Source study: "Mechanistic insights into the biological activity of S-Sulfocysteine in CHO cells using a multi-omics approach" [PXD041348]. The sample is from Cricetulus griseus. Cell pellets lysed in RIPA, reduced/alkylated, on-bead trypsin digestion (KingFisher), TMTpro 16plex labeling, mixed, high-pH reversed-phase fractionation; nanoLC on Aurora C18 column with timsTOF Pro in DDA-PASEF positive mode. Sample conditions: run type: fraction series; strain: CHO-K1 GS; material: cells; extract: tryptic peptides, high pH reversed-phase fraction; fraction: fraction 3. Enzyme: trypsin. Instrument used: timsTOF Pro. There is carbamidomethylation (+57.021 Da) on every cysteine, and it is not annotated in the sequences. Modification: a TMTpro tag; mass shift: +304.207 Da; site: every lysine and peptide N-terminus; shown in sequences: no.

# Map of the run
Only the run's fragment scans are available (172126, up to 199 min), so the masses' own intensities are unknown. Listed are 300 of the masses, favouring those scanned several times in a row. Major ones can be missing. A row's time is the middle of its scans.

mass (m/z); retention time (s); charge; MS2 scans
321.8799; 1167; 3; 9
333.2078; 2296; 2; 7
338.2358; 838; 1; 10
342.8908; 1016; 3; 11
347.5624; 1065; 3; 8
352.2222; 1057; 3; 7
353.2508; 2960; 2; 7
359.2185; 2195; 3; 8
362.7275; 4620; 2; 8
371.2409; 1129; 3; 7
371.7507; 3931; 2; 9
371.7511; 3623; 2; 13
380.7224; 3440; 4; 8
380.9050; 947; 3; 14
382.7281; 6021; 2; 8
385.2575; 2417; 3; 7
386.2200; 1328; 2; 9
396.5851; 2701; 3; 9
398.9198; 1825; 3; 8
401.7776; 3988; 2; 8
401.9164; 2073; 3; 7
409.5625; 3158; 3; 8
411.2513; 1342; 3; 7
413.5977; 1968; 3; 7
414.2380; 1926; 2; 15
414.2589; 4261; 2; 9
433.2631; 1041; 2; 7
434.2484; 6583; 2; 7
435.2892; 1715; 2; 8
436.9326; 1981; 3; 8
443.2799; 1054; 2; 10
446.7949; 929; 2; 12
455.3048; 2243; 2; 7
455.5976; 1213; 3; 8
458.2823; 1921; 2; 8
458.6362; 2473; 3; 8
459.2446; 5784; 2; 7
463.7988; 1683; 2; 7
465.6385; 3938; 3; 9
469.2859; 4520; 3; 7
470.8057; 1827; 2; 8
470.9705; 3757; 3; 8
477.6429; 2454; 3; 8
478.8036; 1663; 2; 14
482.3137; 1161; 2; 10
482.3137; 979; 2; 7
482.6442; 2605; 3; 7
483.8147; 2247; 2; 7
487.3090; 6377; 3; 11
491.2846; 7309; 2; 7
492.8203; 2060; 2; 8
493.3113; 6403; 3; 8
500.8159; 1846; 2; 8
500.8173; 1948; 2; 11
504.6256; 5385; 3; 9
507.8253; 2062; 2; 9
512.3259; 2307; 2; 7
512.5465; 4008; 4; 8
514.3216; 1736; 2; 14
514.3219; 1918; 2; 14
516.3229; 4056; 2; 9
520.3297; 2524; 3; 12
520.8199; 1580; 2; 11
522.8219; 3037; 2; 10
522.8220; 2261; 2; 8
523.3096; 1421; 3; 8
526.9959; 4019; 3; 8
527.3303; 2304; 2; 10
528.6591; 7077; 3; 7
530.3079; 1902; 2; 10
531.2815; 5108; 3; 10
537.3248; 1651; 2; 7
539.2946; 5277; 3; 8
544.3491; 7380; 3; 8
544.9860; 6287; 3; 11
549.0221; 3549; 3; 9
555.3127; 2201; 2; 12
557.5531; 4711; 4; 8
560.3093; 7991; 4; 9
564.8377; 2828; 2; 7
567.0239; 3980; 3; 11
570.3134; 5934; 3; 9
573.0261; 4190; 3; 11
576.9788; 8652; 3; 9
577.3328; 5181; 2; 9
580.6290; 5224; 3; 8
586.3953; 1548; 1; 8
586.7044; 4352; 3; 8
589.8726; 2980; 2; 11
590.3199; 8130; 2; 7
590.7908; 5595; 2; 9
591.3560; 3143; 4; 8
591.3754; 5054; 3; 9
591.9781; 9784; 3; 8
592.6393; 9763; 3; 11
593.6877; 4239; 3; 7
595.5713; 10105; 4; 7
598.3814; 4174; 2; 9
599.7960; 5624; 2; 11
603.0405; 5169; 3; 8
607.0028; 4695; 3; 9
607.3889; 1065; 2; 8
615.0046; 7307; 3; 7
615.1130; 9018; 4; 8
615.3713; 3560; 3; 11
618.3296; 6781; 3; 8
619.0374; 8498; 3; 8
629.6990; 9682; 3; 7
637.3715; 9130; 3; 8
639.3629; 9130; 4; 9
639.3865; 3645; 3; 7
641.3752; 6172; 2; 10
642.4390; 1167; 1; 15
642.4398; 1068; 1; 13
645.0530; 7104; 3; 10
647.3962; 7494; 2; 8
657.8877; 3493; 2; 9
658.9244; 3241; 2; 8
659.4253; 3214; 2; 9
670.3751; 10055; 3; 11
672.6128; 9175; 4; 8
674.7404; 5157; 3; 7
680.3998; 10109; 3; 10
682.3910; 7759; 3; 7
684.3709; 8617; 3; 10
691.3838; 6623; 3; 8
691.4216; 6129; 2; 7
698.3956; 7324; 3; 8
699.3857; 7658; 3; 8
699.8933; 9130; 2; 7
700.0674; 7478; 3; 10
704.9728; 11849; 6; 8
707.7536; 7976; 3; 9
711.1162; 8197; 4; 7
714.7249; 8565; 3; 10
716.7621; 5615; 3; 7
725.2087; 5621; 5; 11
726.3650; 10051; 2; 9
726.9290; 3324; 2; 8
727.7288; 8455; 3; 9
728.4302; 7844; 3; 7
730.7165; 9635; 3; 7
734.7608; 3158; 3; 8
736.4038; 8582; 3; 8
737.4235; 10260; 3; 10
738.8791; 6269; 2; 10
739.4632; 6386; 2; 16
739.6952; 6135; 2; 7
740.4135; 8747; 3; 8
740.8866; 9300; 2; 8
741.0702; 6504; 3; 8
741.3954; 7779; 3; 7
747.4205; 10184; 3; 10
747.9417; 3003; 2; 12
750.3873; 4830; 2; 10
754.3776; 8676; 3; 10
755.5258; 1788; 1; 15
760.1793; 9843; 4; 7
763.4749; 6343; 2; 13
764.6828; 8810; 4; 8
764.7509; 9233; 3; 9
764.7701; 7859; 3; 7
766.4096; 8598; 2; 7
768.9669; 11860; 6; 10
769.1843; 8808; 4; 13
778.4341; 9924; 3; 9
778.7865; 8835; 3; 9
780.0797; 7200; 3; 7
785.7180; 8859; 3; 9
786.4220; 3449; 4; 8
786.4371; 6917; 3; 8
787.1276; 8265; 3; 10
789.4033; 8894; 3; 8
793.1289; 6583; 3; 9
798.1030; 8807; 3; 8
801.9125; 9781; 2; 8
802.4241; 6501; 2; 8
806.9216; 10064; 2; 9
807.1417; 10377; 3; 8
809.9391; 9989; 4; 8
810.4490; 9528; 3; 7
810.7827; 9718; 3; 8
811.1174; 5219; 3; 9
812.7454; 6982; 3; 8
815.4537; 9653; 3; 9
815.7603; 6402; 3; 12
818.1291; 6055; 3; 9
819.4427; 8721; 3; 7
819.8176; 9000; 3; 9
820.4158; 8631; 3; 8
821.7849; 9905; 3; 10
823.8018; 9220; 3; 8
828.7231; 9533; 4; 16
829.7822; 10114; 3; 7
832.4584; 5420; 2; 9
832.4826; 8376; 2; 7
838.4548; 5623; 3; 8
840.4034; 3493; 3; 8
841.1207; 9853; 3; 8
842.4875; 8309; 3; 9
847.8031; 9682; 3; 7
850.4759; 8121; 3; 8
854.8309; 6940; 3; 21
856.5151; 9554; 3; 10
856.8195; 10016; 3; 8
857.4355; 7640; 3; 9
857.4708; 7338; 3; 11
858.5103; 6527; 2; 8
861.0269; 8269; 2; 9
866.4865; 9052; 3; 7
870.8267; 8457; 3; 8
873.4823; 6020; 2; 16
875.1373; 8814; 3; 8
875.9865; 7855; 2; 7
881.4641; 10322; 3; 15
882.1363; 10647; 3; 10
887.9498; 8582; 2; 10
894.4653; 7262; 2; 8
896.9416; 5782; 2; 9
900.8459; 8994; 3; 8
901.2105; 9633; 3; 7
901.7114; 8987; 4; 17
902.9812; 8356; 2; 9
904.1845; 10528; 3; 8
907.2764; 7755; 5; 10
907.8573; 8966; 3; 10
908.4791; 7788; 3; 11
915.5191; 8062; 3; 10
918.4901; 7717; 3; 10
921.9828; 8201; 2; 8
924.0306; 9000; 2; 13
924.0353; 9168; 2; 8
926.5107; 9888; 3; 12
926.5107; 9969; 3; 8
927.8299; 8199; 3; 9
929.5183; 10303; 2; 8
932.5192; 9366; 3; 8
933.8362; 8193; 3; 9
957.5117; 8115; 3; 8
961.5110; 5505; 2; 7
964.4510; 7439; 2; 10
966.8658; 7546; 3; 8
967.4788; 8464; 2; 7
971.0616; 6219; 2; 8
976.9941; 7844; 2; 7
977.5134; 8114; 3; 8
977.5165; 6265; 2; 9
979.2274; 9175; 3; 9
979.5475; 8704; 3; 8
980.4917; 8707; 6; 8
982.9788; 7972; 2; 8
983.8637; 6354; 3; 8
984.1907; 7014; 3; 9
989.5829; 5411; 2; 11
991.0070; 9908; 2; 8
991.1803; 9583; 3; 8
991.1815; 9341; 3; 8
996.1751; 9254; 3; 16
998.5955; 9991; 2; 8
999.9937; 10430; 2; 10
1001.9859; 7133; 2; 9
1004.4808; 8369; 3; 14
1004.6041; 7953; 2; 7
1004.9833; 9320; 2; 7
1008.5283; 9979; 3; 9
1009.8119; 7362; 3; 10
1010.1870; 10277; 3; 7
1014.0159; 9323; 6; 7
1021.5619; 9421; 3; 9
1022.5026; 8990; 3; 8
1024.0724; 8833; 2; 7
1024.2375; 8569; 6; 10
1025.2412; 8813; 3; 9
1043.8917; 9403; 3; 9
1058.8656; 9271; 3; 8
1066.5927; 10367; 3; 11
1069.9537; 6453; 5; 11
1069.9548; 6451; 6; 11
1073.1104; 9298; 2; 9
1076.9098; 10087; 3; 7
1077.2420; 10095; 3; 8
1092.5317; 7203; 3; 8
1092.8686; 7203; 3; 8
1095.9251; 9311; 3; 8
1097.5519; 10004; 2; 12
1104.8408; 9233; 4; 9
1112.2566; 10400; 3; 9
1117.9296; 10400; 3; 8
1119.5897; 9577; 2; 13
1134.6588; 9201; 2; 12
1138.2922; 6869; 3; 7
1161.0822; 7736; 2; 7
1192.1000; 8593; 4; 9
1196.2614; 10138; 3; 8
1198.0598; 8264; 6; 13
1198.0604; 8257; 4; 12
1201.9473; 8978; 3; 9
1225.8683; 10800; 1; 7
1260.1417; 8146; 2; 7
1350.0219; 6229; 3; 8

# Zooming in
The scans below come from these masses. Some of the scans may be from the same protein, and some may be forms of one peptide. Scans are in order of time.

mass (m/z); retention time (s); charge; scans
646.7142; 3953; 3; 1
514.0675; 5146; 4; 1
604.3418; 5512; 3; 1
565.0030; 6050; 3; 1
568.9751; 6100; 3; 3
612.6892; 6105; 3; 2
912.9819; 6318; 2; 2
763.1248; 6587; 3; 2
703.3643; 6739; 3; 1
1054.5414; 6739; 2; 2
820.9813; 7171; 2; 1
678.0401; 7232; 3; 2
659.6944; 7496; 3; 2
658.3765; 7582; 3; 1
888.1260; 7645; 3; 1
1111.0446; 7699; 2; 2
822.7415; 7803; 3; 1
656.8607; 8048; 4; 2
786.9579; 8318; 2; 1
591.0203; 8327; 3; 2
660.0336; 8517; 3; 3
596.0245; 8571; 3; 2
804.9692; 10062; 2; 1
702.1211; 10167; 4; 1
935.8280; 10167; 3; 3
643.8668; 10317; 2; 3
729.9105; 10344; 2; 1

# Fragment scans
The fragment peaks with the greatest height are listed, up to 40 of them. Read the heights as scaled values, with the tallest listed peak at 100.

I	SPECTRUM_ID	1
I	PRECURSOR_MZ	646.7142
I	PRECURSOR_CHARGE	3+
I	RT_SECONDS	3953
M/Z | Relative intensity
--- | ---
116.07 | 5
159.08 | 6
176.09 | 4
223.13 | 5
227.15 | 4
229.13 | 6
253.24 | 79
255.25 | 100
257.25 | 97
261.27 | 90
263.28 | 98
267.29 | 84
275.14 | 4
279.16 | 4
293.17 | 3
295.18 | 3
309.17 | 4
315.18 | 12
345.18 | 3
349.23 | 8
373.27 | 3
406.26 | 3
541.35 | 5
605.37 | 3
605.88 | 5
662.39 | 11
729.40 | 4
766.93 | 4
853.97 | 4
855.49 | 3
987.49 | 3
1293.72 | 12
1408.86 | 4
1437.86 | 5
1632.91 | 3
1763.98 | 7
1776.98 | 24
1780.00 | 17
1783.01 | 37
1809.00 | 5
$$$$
Labelled peaks:
* 729.40 = y6
* 987.49 = y8
* 766.93 = y10^2
* 406.26 = b1
* 605.37 = b5^2
* 662.39 = b6^2
* 229.13 = y2-NH3
Peptide: TLKEENLQQAR (0.90)
Source protein: Gamma-taxilin (Txlng, A0A061HYT0)

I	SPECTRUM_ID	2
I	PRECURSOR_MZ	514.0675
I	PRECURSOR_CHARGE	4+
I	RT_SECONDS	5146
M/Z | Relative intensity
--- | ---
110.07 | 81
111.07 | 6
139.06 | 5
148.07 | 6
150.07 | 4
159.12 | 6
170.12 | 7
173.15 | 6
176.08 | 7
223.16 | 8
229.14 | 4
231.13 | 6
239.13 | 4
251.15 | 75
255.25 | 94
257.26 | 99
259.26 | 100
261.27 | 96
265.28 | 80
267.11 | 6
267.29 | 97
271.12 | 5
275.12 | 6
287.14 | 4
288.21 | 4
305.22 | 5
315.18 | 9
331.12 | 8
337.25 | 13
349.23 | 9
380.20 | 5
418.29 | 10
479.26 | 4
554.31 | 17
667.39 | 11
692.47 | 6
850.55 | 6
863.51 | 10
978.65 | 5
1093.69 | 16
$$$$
Labelled peaks:
* 288.21 = y2
* 554.31 = y4
* 667.39 = y5
* 863.51 = y7
* 418.29 = b1
* 978.65 = b3
* 1093.69 = b4
* 110.07 = immonium H
* 305.22 = tag ion
Peptide: LKQDPPVIHELR (0.99)
Source protein: DnaJ-like subfamily B member 4 (I79_001830, G3GVT1)

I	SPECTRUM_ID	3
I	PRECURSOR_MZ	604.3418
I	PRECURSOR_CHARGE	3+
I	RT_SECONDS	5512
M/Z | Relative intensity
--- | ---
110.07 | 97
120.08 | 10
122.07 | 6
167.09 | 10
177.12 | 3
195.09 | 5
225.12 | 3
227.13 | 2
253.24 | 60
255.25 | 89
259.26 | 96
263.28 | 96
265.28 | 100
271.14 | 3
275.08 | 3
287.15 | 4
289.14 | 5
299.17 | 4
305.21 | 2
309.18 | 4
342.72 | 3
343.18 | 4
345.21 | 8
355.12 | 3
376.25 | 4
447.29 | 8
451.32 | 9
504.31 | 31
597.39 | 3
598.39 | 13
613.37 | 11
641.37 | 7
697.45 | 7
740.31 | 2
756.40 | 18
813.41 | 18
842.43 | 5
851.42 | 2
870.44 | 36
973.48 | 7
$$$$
Labelled peaks:
* 451.32 = y1
* 598.39 = y2
* 697.45 = y3
* 376.25 = b1
* 447.29 = b2
* 504.31 = b3
* 641.37 = b4
* 756.40 = b5
* 813.41 = b6
* 870.44 = b7
* 613.37 = a4
* 110.07 = immonium H
* 120.08 = immonium F
* 305.21 = tag ion
Peptide: AAGHDGGMIVFK (0.99)
Source protein: Coatomer subunit alpha (Copa, G3H7Y0)

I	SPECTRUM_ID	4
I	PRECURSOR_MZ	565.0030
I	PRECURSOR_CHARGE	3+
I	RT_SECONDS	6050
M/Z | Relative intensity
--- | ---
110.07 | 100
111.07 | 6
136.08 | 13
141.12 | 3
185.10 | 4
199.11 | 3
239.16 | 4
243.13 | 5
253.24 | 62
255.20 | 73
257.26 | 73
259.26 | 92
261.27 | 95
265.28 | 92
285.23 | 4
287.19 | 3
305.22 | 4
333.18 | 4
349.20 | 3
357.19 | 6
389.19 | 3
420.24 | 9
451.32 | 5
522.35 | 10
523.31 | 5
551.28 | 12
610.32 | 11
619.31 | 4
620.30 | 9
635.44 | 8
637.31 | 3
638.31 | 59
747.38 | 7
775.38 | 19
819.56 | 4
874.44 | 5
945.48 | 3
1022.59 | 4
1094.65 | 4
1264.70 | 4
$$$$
Labelled peaks:
* 451.32 = y1
* 522.35 = y2
* 635.44 = y3
* 819.56 = y5
* 420.24 = b1
* 551.28 = b2
* 638.31 = b3
* 775.38 = b4
* 874.44 = b5
* 945.48 = b6
* 620.30 = b3-H2O
* 610.32 = a3
* 747.38 = a4
* 110.07 = immonium H
* 305.22 = tag ion
* 111.07 = immonium H 13C
Peptide: DMSHVALLAK (0.99)
Source protein: Coatomer subunit alpha (Copa, G3H7Y0)

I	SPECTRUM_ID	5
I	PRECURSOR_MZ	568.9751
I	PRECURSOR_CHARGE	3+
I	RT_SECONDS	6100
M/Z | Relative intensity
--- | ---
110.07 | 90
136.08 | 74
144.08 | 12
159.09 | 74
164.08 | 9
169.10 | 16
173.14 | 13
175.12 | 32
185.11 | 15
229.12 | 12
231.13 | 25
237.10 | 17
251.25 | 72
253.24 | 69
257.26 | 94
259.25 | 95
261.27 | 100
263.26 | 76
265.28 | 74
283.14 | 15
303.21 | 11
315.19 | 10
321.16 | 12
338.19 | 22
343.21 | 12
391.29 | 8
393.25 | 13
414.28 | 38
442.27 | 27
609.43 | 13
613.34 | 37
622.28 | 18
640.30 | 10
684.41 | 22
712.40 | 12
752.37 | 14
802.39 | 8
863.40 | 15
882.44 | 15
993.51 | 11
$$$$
Labelled peaks:
* 175.12 = y1
* 338.19 = y2
* 752.37 = y5
* 993.51 = y7
* 442.27 = b1
* 613.34 = b3
* 712.40 = b4
* 321.16 = y2-NH3
* 863.40 = y6-NH3
* 414.28 = a1
* 110.07 = immonium H
* 136.08 = immonium Y
* 159.09 = immonium W
Peptide: HNGVIQLWDYR (0.99)
Source protein: Coatomer subunit alpha (Copa, G3H7Y0)

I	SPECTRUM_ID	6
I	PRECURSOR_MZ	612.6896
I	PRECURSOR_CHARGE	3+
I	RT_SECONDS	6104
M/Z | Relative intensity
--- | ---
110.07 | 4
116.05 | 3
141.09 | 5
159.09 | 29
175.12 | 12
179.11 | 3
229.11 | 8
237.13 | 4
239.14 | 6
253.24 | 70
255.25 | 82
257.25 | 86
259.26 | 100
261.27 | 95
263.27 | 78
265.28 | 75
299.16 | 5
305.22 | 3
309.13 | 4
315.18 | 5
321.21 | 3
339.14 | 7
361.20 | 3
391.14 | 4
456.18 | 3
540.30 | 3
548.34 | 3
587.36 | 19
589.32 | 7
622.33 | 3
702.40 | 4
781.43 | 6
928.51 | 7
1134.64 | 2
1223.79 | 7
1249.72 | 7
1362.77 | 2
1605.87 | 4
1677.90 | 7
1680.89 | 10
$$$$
Labelled peaks:
* 175.12 = y1
* 361.20 = y2
* 587.36 = y4
* 702.40 = y5
* 928.51 = y7
* 1249.72 = b6
* 1362.77 = b7
* 159.09 = immonium W
* 305.22 = tag ion
Peptide: GKNPEDLIWR (0.90)
Source protein: Methylmalonyl-CoA mutase, mitochondrial (Mmut, A0A061ILK7)

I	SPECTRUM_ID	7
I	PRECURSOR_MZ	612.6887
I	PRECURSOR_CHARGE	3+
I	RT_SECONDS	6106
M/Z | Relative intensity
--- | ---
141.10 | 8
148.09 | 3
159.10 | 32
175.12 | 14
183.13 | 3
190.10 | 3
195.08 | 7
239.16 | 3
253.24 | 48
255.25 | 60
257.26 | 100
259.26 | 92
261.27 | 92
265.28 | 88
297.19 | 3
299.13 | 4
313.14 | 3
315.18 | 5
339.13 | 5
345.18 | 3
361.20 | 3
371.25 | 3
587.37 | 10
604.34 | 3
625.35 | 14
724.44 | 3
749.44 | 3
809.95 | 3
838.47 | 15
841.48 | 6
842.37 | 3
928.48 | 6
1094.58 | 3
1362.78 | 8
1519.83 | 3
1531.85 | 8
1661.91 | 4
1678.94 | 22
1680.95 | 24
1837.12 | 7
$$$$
The same precursor as scan 6 and at about the same time. The peaks in common include scan 6's b7, y1, y2 and y4.
Labelled peaks:
* 175.12 = y1
* 361.20 = y2
* 587.37 = y4
* 928.48 = y7
* 625.35 = b6^2
* 1362.78 = b7
Peptide: GKNPEDLIWR (0.90)
Source protein: Methylmalonyl-CoA mutase, mitochondrial (Mmut, A0A061ILK7)

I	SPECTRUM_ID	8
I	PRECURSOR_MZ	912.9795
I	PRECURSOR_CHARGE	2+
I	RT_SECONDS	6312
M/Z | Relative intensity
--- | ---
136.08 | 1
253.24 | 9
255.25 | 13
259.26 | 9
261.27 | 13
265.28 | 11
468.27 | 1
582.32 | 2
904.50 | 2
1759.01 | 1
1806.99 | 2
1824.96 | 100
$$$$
Labelled peaks:
* 468.27 = b1
* 582.32 = b2
* 1824.96 = precursor
* 136.08 = immonium Y
Peptide: YNPAENAVLLCTR (0.60)
Source protein: Coatomer subunit alpha (Copa, G3H7Y0), if the peptide is right

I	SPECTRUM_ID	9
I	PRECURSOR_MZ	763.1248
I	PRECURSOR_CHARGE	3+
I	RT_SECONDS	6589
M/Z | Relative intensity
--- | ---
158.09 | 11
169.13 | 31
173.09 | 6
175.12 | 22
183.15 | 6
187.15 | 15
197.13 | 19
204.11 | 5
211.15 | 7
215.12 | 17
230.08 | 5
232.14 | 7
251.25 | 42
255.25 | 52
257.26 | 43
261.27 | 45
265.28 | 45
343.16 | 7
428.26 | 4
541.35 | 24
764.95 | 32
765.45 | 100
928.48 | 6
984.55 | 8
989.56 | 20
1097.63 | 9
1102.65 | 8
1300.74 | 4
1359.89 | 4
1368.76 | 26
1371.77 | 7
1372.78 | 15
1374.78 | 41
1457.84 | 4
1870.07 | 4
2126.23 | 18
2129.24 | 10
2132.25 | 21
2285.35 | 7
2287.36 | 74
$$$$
Labelled peaks:
* 175.12 = y1
* 928.48 = y8
* 1457.84 = y10
* 1870.07 = y14
* 1359.89 = b7
* 158.09 = y1-NH3
* 2287.36 = precursor
Peptide: LLELGPKPEVAQQTR (0.90)
Source protein: Coatomer subunit alpha (Copa, G3H7Y0)

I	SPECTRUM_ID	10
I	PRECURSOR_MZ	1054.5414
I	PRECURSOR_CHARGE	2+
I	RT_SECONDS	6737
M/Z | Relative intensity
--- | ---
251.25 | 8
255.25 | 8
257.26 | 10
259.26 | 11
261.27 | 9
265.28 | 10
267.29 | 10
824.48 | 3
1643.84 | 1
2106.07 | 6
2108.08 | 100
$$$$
Labelled peaks:
* 824.48 = y4
* 1643.84 = y12
* 2108.08 = precursor
Peptide: CPLSGACYAPEFK (0.60)
Source protein: Coatomer subunit alpha (Copa, G3H7Y0), if the peptide is right

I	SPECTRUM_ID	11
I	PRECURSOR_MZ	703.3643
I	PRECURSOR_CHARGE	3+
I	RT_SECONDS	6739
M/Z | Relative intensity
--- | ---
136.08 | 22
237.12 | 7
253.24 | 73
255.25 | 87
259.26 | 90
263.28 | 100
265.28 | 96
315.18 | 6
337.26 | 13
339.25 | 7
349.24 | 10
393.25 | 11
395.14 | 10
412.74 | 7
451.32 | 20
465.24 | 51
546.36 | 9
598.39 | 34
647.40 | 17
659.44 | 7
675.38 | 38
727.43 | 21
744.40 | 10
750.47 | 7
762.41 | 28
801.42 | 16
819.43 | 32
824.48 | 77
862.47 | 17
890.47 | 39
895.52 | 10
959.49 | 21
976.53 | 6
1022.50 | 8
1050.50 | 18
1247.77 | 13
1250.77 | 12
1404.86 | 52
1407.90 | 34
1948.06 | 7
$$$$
Labelled peaks:
* 451.32 = y1
* 598.39 = y2
* 727.43 = y3
* 824.48 = y4
* 412.74 = y4^2
* 895.52 = y5
* 465.24 = b1
* 675.38 = b3
* 762.41 = b4
* 819.43 = b5
* 890.47 = b6
* 1050.50 = b7
* 744.40 = b4-H2O
* 801.42 = b5-H2O
* 862.47 = a6
* 1022.50 = a7
* 395.14 = int. ACY
* 136.08 = immonium Y
Peptide: CPLSGACYAPEFK (0.99)
Source protein: Coatomer subunit alpha (Copa, G3H7Y0)

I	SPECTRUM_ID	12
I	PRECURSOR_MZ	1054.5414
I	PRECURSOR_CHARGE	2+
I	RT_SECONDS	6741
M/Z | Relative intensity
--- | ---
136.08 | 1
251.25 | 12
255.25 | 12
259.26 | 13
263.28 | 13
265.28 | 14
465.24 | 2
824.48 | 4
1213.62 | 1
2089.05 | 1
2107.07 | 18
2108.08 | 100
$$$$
Labelled peaks:
* 824.48 = y4
* 465.24 = b1
* 2108.08 = precursor
* 136.08 = immonium Y
Peptide: CPLSGACYAPEFK (0.60)
Source protein: Coatomer subunit alpha (Copa, G3H7Y0), if the peptide is right

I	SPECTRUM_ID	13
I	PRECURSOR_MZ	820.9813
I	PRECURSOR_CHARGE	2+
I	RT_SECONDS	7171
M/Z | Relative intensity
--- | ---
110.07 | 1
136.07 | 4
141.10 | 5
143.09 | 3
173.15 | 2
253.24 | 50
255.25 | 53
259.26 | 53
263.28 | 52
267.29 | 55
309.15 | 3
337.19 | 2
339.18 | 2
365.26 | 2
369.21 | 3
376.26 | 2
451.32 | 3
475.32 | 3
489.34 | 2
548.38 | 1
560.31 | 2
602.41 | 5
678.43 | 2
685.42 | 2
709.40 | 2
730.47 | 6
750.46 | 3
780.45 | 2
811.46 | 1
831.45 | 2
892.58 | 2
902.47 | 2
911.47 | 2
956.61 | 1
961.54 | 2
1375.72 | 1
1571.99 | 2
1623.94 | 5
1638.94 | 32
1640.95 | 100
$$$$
Labelled peaks:
* 451.32 = y1
* 709.40 = y3
* 780.45 = y4
* 911.47 = y5
* 376.26 = b1
* 489.34 = b2
* 602.41 = b3
* 730.47 = b4
* 1640.95 = precursor
Peptide: ALLQMAEEK (0.90)
Source protein: Gamma-taxilin (Txlng, A0A061HYT0)

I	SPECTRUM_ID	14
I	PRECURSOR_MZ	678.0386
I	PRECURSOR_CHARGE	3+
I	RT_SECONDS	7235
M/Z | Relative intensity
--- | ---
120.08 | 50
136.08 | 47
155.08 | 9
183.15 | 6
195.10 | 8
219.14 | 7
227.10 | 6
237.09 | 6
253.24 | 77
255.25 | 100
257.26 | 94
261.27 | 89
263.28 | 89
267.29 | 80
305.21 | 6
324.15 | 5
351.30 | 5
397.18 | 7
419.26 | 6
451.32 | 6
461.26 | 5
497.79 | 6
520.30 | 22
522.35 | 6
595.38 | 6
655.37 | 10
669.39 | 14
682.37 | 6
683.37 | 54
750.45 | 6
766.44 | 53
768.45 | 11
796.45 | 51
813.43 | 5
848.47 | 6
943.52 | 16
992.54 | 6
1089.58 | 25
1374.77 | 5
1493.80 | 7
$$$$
Labelled peaks:
* 451.32 = y1
* 669.39 = y3
* 766.44 = y4
* 992.54 = y6
* 1089.58 = y7
* 419.26 = b1
* 520.30 = b2
* 683.37 = b3
* 796.45 = b4
* 943.52 = b5
* 655.37 = a3
* 768.45 = a4
* 324.15 = int. PPE
* 120.08 = immonium F
* 136.08 = immonium Y
* 305.21 = tag ion
Peptide: NTYIFPPEPSMK (0.99)
Source protein: Methylmalonyl-CoA mutase, mitochondrial (Mmut, A0A061ILK7)

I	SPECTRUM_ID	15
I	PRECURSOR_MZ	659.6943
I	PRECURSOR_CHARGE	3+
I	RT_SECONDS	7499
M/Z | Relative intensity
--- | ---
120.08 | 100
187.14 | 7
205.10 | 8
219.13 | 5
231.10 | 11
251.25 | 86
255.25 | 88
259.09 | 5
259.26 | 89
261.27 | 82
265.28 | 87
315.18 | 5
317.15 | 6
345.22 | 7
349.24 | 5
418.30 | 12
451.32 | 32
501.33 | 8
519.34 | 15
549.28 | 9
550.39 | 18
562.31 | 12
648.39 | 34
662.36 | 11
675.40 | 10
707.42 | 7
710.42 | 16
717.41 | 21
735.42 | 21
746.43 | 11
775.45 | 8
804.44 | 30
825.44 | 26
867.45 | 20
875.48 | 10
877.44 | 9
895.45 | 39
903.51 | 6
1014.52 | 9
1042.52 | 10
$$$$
Labelled peaks:
* 549.28 = y4
* 662.36 = y5
* 775.45 = y6
* 903.51 = y7
* 562.31 = b2
* 675.40 = b3
* 746.43 = b4
* 875.48 = b5
* 1014.52 = y8-NH3
Peptide: QEIAEAQQLITICR (0.90)
Source protein: Coatomer subunit alpha (Copa, G3H7Y0)
Probably mixed in: LTESCFLDCVK (3+), giving y1 451.32, b2 519.34, y2 550.39, b3 648.39, y3 710.42, b4 735.42, y4 825.44, b5 895.45, b6 1042.52

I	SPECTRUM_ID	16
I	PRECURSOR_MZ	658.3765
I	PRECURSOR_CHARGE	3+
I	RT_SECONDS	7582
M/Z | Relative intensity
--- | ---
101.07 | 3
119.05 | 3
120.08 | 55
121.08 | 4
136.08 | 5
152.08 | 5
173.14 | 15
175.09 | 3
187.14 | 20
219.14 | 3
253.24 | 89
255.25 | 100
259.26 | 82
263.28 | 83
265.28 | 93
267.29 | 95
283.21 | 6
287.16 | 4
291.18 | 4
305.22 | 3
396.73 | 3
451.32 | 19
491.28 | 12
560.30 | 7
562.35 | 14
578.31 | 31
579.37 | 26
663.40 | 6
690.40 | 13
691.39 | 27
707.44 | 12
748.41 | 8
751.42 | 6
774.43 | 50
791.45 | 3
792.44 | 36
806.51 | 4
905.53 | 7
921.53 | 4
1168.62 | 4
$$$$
Labelled peaks:
* 451.32 = y1
* 579.37 = y2
* 707.44 = y3
* 806.51 = y4
* 921.53 = y5
* 491.28 = b2
* 578.31 = b3
* 691.39 = b4
* 792.44 = b5
* 905.53 = b6
* 562.35 = y2-NH3
* 690.40 = y3-NH3
* 560.30 = b3-H2O
* 774.43 = b5-H2O
* 663.40 = a4
* 120.08 = immonium F
Peptide: ADSITLFDVQQK (0.99)
Source protein: Coatomer subunit alpha (Copa, G3H7Y0)

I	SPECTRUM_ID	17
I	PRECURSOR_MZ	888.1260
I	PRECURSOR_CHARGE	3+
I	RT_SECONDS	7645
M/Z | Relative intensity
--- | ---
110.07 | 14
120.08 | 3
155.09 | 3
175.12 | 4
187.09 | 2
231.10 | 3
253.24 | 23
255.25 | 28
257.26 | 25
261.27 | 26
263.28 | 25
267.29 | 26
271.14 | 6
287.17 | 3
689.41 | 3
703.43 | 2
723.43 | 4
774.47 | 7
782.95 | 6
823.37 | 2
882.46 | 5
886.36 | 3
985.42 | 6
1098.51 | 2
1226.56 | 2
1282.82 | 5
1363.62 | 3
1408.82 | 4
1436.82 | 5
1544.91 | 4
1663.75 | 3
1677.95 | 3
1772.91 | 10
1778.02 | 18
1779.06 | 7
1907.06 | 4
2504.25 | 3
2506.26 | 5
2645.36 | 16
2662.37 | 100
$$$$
Labelled peaks:
* 175.12 = y1
* 886.36 = y6
* 985.42 = y7
* 1098.51 = y8
* 1226.56 = y9
* 1363.62 = y10
* 703.43 = b4
* 774.47 = b5
* 1436.82 = b11
* 782.95 = b12^2
* 1677.95 = b13
* 823.37 = y13-NH3^2
* 1408.82 = a11
* 882.46 = precursor-NH3^3
* 2662.37 = precursor
* 110.07 = immonium H
Peptide: LGEVALLQGNHQIVEMCYQR (0.90)
Source protein: Coatomer subunit alpha (Copa, G3H7Y0)

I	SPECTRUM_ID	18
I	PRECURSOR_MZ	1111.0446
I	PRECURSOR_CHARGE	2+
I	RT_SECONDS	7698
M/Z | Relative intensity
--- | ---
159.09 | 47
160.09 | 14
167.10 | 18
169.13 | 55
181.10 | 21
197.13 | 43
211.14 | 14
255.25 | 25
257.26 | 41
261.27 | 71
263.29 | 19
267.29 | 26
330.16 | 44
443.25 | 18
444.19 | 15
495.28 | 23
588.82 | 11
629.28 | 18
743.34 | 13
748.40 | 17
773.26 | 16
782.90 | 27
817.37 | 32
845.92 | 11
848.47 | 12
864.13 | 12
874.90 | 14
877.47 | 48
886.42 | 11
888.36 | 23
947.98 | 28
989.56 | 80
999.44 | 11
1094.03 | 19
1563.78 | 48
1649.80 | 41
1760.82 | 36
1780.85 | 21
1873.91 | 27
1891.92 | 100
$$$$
Labelled peaks:
* 330.16 = y3
* 443.25 = y4
* 886.42 = y8
* 989.56 = b7
* 1563.78 = b11
* 1891.92 = b14
* 1760.82 = b13-H2O
* 1873.91 = b14-H2O
* 159.09 = immonium W
Peptide: GTSPTQIWCNNSQLPVD (0.80)
Source protein: Coatomer subunit alpha (Copa, G3H7Y0), if the peptide is right

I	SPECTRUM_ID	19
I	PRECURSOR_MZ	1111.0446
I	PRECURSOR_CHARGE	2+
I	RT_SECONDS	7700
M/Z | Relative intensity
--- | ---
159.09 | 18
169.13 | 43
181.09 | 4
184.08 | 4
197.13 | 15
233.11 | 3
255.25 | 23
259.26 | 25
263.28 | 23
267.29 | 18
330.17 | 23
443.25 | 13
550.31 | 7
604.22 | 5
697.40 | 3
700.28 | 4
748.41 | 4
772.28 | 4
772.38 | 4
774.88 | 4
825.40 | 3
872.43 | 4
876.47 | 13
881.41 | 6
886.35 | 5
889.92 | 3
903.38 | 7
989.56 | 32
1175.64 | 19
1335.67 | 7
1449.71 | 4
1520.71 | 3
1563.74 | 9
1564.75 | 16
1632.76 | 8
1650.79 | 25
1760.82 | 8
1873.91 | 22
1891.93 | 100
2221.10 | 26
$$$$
Labelled peaks:
* 233.11 = y2
* 330.17 = y3
* 443.25 = y4
* 772.38 = y7
* 550.31 = b3
* 748.41 = b5
* 876.47 = b6
* 989.56 = b7
* 1175.64 = b8
* 1335.67 = b9
* 1449.71 = b10
* 1563.74 = b11
* 1650.79 = b12
* 1891.93 = b14
* 1632.76 = b12-H2O
* 1760.82 = b13-H2O
* 1873.91 = b14-H2O
* 169.13 = int. PV-CO
* 197.13 = int. PV
* 159.09 = immonium W
* 1564.75 = b11 13C
Peptide: GTSPTQIWCNNSQLPVD (0.99)
Source protein: Coatomer subunit alpha (Copa, G3H7Y0)

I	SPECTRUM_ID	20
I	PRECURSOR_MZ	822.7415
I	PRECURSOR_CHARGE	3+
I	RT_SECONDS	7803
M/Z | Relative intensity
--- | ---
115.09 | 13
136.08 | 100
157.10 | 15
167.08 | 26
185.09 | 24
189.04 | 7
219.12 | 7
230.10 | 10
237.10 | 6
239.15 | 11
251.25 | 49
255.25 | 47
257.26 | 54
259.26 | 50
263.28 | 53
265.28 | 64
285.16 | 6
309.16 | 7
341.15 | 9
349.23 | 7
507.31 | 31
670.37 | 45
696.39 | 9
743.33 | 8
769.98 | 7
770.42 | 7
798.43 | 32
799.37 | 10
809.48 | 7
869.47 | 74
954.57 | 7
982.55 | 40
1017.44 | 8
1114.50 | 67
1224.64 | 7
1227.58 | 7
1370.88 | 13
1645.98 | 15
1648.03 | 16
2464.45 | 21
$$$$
Labelled peaks:
* 799.37 = y6
* 1017.44 = y8
* 1114.50 = y9
* 1227.58 = y10
* 507.31 = b2
* 670.37 = b3
* 798.43 = b4
* 869.47 = b5
* 982.55 = b6
* 185.09 = int. PS
* 136.08 = immonium Y
Peptide: TTYQALPCLPSMYSYPNR (0.99)
Source protein: Coatomer subunit alpha (Copa, G3H7Y0)

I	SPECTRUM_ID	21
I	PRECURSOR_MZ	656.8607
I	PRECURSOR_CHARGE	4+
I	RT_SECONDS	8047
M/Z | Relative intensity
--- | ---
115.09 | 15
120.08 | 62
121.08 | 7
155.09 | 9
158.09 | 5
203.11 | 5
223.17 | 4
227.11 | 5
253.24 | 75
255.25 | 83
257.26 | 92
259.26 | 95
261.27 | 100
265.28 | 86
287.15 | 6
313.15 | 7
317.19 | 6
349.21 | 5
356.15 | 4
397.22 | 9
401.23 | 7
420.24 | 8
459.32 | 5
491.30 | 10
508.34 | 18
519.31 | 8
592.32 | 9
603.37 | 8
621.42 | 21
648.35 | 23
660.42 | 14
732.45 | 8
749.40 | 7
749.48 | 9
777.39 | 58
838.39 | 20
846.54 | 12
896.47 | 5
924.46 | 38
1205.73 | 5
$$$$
Labelled peaks:
* 1205.73 = y8
* 603.37 = y8^2
* 592.32 = b3
* 838.39 = b5
* 158.09 = y1-NH3
* 120.08 = immonium F
Peptide: ADTMDLPEELPGVKPFTR (0.60)
Source protein: Methylmalonyl-CoA mutase, mitochondrial (Mmut, A0A061ILK7), if the peptide is right
Probably mixed in: DVEEFLSPQLGK (3+), giving y2 508.34, b2 519.31, y3 621.42, b3 648.35, y4 749.48, b4 777.39, y5 846.54, b5 924.46

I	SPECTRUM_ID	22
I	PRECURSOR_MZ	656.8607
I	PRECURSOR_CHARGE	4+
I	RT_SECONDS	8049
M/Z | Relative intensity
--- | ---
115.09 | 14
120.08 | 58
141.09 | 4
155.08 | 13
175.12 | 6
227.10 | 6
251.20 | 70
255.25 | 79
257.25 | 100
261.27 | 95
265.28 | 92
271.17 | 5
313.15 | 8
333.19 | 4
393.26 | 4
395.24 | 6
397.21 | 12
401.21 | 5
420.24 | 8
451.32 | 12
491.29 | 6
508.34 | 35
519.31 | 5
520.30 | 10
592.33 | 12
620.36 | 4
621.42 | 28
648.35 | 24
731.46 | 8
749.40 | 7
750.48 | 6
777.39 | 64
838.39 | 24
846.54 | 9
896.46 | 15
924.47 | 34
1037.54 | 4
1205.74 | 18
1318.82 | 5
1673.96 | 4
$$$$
Labelled peaks:
* 1205.74 = y8
* 1318.82 = y9
* 1673.96 = y12
* 491.29 = b2
* 592.33 = b3
* 838.39 = b5
* 120.08 = immonium F
Peptide: ADTMDLPEELPGVKPFTR (0.90)
Source protein: Methylmalonyl-CoA mutase, mitochondrial (Mmut, A0A061ILK7)
Probably mixed in: DVEEFLSPQLGK (3+), giving y1 451.32, y2 508.34, b2 519.31, y3 621.42, b3 648.35, b4 777.39, y5 846.54, b5 924.47

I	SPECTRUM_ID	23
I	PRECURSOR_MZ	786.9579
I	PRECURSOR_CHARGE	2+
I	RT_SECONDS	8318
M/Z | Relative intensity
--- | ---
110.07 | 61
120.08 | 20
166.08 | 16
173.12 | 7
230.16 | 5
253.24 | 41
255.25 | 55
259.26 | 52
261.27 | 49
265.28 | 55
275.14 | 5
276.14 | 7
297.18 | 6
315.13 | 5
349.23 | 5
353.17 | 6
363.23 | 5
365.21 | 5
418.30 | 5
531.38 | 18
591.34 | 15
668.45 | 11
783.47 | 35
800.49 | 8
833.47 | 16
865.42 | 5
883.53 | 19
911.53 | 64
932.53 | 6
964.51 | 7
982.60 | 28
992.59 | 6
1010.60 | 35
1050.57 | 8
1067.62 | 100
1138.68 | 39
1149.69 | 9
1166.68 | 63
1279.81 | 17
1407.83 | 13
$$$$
Labelled peaks:
* 166.08 = y1
* 418.30 = b1
* 531.38 = b2
* 668.45 = b3
* 783.47 = b4
* 911.53 = b5
* 1010.60 = b6
* 1067.62 = b7
* 1166.68 = b8
* 1407.83 = b10
* 276.14 = y2-H2O
* 992.59 = b6-H2O
* 883.53 = a5
* 982.60 = a6
* 1138.68 = a8
* 110.07 = immonium H
* 120.08 = immonium F
Peptide: LLHDQVGVIQF (0.99)
Source protein: Coatomer subunit alpha (Copa, G3H7Y0)

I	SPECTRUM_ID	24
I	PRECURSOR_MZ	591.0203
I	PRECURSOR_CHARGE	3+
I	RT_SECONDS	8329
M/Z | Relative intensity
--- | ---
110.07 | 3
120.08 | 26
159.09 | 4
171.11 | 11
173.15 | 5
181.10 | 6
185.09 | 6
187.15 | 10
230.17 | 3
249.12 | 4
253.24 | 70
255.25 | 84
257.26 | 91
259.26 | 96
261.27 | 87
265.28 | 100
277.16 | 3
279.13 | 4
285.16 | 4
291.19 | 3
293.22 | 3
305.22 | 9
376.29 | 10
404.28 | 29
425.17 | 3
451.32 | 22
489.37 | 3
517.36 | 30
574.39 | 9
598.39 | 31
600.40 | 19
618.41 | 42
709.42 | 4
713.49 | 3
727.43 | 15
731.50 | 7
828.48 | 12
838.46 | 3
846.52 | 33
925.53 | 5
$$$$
Labelled peaks:
* 451.32 = y1
* 598.39 = y2
* 727.43 = y3
* 828.48 = y4
* 925.53 = y5
* 404.28 = b1
* 517.36 = b2
* 618.41 = b3
* 731.50 = b4
* 846.52 = b5
* 709.42 = y3-H2O
* 600.40 = b3-H2O
* 713.49 = b4-H2O
* 376.29 = a1
* 489.37 = a2
* 120.08 = immonium F
* 305.22 = tag ion
Peptide: VLTIDPTEFK (0.99)
Source protein: Coatomer subunit alpha (Copa, G3H7Y0)

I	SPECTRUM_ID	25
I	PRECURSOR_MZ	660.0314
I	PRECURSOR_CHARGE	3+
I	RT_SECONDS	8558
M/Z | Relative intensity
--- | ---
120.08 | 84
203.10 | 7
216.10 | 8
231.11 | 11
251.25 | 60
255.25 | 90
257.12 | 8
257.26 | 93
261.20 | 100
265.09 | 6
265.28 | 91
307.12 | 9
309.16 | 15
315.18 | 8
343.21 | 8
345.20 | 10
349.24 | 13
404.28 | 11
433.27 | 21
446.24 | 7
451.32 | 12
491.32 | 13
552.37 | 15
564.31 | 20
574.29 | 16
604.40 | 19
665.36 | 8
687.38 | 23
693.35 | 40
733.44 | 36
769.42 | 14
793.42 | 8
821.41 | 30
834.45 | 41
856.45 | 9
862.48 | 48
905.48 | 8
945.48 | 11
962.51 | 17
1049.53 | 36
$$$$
Labelled peaks:
* 451.32 = y1
* 552.37 = y2
* 769.42 = y4
* 856.45 = y5
* 404.28 = b1
* 491.32 = b2
* 604.40 = b3
* 733.44 = b4
* 862.48 = b5
* 120.08 = immonium F
Peptide: VSLEEIFSGCTK (0.99)
Source protein: DnaJ-like subfamily B member 4 (I79_001830, G3GVT1)

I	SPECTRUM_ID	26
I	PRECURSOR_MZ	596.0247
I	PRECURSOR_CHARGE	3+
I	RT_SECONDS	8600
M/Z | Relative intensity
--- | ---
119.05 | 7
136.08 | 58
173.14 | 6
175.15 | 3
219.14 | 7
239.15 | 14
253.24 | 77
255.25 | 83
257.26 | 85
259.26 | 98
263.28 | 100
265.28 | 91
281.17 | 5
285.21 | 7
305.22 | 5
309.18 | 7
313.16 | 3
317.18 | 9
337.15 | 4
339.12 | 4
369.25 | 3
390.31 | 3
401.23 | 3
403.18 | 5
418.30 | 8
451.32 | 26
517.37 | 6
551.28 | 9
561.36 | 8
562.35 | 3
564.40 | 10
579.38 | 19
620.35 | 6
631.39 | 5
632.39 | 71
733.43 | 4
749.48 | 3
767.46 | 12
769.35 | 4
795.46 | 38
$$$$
Labelled peaks:
* 451.32 = y1
* 579.38 = y2
* 749.48 = y4
* 418.30 = b1
* 517.37 = b2
* 632.39 = b3
* 795.46 = b4
* 562.35 = y2-NH3
* 767.46 = a4
* 136.08 = immonium Y
Peptide: LVDYLEGIQK (0.99)
Source protein: Cytochrome c oxidase assembly factor 7 (LOC100756398, G3GW05)

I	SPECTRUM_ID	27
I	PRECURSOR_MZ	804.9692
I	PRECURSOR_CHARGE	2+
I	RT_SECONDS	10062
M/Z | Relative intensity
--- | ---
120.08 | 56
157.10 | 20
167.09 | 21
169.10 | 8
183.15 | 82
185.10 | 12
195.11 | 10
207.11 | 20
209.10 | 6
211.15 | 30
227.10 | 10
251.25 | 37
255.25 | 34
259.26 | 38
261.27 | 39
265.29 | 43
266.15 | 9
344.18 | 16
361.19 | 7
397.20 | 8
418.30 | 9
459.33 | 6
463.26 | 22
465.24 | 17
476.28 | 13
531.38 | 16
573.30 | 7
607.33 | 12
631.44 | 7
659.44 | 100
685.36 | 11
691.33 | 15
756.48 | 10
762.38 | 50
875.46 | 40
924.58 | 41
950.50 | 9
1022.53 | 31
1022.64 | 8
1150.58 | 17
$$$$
Labelled peaks:
* 344.18 = y3
* 685.36 = y6
* 950.50 = y9
* 418.30 = b1
* 531.38 = b2
* 659.44 = b3
* 924.58 = b6
* 631.44 = a3
* 266.15 = int. PPA
* 607.33 = int. PPAPIM
Peptide: LLQPPAPIMPLD (0.99)
Source protein: Coatomer subunit alpha (Copa, G3H7Y0)

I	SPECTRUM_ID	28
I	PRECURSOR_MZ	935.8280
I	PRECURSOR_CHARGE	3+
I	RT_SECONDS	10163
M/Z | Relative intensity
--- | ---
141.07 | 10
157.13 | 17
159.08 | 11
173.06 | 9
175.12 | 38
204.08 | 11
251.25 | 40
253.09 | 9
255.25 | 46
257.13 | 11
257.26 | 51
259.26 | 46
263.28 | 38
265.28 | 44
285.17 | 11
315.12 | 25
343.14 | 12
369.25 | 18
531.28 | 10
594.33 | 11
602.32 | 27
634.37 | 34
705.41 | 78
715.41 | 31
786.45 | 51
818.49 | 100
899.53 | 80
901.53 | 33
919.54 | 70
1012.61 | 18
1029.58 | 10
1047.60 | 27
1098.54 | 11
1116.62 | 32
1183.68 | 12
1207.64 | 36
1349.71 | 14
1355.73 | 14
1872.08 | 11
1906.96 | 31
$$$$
Labelled peaks:
* 175.12 = y1
* 531.28 = y5
* 602.32 = y6
* 715.41 = y7
* 786.45 = y8
* 899.53 = y9
* 1012.61 = y10
* 1183.68 = y12
* 1355.73 = y14
* 634.37 = b3
* 705.41 = b4
* 818.49 = b5
* 919.54 = b6
* 1047.60 = b7
* 1207.64 = b8
* 1349.71 = b10
* 1906.96 = b16
* 901.53 = b6-H2O
* 1029.58 = b7-H2O
* 159.08 = int. TG
* 173.06 = int. GD
* 369.25 = int. LALA
Peptide: SLEALTQCAATGDGNILALAVDAAR (0.99)
Source protein: Methylmalonyl-CoA mutase, mitochondrial (Mmut, A0A061ILK7)

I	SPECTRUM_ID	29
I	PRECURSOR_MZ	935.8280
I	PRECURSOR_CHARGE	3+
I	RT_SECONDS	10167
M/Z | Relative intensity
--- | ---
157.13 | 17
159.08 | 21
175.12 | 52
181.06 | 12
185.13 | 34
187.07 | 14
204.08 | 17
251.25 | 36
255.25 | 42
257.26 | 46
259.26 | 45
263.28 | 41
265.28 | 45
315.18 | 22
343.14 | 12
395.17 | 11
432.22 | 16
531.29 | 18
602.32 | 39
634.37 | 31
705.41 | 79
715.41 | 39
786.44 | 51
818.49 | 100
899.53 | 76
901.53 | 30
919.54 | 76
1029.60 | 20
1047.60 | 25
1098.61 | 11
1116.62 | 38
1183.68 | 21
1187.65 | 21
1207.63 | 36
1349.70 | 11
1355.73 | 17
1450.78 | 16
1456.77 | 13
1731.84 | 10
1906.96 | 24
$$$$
Same precursor as scan 28 and at about the same time. Shared peaks include scan 28's y1, y5, y6, y7, y8, y9, y12 and y14.
Labelled peaks:
* 175.12 = y1
* 432.22 = y4
* 531.29 = y5
* 602.32 = y6
* 715.41 = y7
* 786.44 = y8
* 899.53 = y9
* 1183.68 = y12
* 1355.73 = y14
* 1456.77 = y15
* 634.37 = b3
* 705.41 = b4
* 818.49 = b5
* 919.54 = b6
* 1047.60 = b7
* 1207.63 = b8
* 1349.70 = b10
* 1906.96 = b16
* 901.53 = b6-H2O
* 1029.60 = b7-H2O
* 159.08 = int. TG
* 185.13 = int. AL
* 187.07 = int. DA
Peptide: SLEALTQCAATGDGNILALAVDAAR (0.99)
Source protein: Methylmalonyl-CoA mutase, mitochondrial (Mmut, A0A061ILK7)

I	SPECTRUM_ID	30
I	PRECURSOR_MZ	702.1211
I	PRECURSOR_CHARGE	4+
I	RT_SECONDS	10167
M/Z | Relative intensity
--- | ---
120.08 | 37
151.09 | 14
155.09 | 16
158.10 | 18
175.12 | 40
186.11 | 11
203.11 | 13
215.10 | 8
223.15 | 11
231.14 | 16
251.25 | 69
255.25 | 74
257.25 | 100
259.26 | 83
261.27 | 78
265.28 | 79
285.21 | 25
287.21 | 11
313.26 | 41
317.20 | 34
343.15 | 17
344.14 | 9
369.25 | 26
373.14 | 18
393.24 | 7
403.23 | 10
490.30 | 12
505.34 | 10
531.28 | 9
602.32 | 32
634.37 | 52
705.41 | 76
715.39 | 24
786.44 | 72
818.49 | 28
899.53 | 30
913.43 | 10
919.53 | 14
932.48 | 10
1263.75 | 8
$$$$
The same neutral mass as scan 28, in a different charge state and at about the same time. Recurring here: scan 28's b4, b5, b6, y1, y5, y6, y8 and y9.
Labelled peaks:
* 175.12 = y1
* 317.20 = y3
* 531.28 = y5
* 602.32 = y6
* 786.44 = y8
* 899.53 = y9
* 634.37 = b3
* 705.41 = b4
* 818.49 = b5
* 919.53 = b6
* 158.10 = y1-NH3
* 369.25 = int. LALA
Peptide: SLEALTQCAATGDGNILALAVDAAR (0.90)
Source protein: Methylmalonyl-CoA mutase, mitochondrial (Mmut, A0A061ILK7)

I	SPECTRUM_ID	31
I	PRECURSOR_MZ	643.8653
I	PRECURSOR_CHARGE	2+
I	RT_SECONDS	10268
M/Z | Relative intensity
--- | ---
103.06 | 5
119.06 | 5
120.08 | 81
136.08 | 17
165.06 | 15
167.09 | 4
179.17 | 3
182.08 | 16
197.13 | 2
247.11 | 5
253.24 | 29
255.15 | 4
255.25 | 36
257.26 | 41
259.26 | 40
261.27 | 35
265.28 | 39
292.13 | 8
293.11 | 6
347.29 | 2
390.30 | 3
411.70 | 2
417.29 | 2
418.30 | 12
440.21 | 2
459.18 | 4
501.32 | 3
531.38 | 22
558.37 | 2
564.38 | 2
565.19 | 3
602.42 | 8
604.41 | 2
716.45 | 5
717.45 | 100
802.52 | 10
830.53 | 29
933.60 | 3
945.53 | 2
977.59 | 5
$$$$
Labelled peaks:
* 182.08 = y1
* 418.30 = b1
* 531.38 = b2
* 602.42 = b3
* 717.45 = b4
* 830.53 = b5
* 977.59 = b6
* 292.13 = y2-H2O
* 293.11 = y2-NH3
* 390.30 = a1
* 120.08 = immonium F
* 136.08 = immonium Y
Peptide: IIADIFQY (0.99)
Source protein: Methylmalonyl-CoA mutase, mitochondrial (Mmut, A0A061ILK7)

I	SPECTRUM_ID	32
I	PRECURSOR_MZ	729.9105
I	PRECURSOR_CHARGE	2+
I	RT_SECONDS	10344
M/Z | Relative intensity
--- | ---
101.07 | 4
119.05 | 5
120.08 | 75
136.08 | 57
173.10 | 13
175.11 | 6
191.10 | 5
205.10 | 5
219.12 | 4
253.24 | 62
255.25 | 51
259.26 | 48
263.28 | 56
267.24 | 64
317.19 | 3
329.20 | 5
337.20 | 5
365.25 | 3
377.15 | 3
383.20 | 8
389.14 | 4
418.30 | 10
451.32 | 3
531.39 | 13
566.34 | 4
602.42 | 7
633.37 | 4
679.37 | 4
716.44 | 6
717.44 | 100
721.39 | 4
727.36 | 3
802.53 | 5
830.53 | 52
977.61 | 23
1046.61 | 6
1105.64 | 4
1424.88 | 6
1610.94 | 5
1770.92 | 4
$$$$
Relative to scan 31, the neutral mass is about 172.09 Da heavier. Recurring here: that scan's b1, b2, b3, b4, b5 and b6.
Labelled peaks:
* 191.10 = y2
* 418.30 = b1
* 531.39 = b2
* 602.42 = b3
* 717.44 = b4
* 830.53 = b5
* 977.61 = b6
* 1105.64 = b7
* 802.53 = a5
* 721.39 = precursor-NH3^2
* 120.08 = immonium F
* 136.08 = immonium Y
Peptide: IIADIFQYTA (0.99)
Source protein: Methylmalonyl-CoA mutase, mitochondrial (Mmut, A0A061ILK7)

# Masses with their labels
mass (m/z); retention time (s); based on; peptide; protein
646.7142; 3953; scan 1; TLKEENLQQAR; Txlng
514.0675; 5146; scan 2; LKQDPPVIHELR; DnaJ-like subfamily B member 4 (G3GVT1)
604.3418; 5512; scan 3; AAGHDGGMIVFK; Copa
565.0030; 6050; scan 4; DMSHVALLAK; Copa
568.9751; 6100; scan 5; HNGVIQLWDYR; Copa
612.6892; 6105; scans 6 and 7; GKNPEDLIWR; Mmut
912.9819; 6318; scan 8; YNPAENAVLLCTR (uncertain); Copa, if the peptide is right
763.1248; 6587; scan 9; LLELGPKPEVAQQTR; Copa
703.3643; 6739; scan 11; CPLSGACYAPEFK; Copa
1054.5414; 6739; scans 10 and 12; CPLSGACYAPEFK (uncertain); Copa, if the peptide is right
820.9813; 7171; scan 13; ALLQMAEEK; Txlng
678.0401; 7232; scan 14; NTYIFPPEPSMK; Mmut
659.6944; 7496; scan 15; QEIAEAQQLITICR; Copa
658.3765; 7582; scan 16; ADSITLFDVQQK; Copa
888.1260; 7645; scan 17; LGEVALLQGNHQIVEMCYQR; Copa
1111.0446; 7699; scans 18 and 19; GTSPTQIWCNNSQLPVD; Copa
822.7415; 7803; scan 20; TTYQALPCLPSMYSYPNR; Copa
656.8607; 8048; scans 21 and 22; ADTMDLPEELPGVKPFTR; Mmut
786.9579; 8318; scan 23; LLHDQVGVIQF; Copa
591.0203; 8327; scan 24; VLTIDPTEFK; Copa
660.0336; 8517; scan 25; VSLEEIFSGCTK; DnaJ-like subfamily B member 4 (G3GVT1)
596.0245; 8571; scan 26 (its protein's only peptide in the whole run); LVDYLEGIQK; Cytochrome c oxidase assembly factor 7 (G3GW05) (rests on one peptide)
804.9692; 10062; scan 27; LLQPPAPIMPLD; Copa
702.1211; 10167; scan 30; SLEALTQCAATGDGNILALAVDAAR; Mmut
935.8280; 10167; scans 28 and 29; SLEALTQCAATGDGNILALAVDAAR; Mmut
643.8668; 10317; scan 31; IIADIFQY; Mmut
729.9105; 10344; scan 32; IIADIFQYTA; Mmut

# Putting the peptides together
- Scans 1 and 13: 2 peptides of Gamma-taxilin (Txlng, A0A061HYT0). These scans cover residues 221-231 and 409-417 of its 528 residues.
- Scans 2 and 25: 2 peptides of DnaJ-like subfamily B member 4 (I79_001830, G3GVT1). These scans cover residues 154-177 of its 398 residues.
- Scans 3, 4, 5, 9, 11, 15, 16, 17, 19, 20, 23, 24 and 27: 13 peptides of Coatomer subunit alpha (Copa, G3H7Y0). These scans cover residues 29-39, 307-318, 469-480, 499-508, 589-598, 677-696, 794-805, 913-929, 942-952, 968-985, 1045-1058, 1128-1142 and 1185-1197 of its 1224 residues. Scans 8, 10, 12 and 18 may belong here too.
- Scans 6, 7, 14, 22, 28, 29, 30, 31 and 32: 6 peptides of Methylmalonyl-CoA mutase, mitochondrial (Mmut, A0A061ILK7). These scans cover residues 51-60, 74-91, 227-248 and 531-555 of its 748 residues. Scan 21 may belong here too.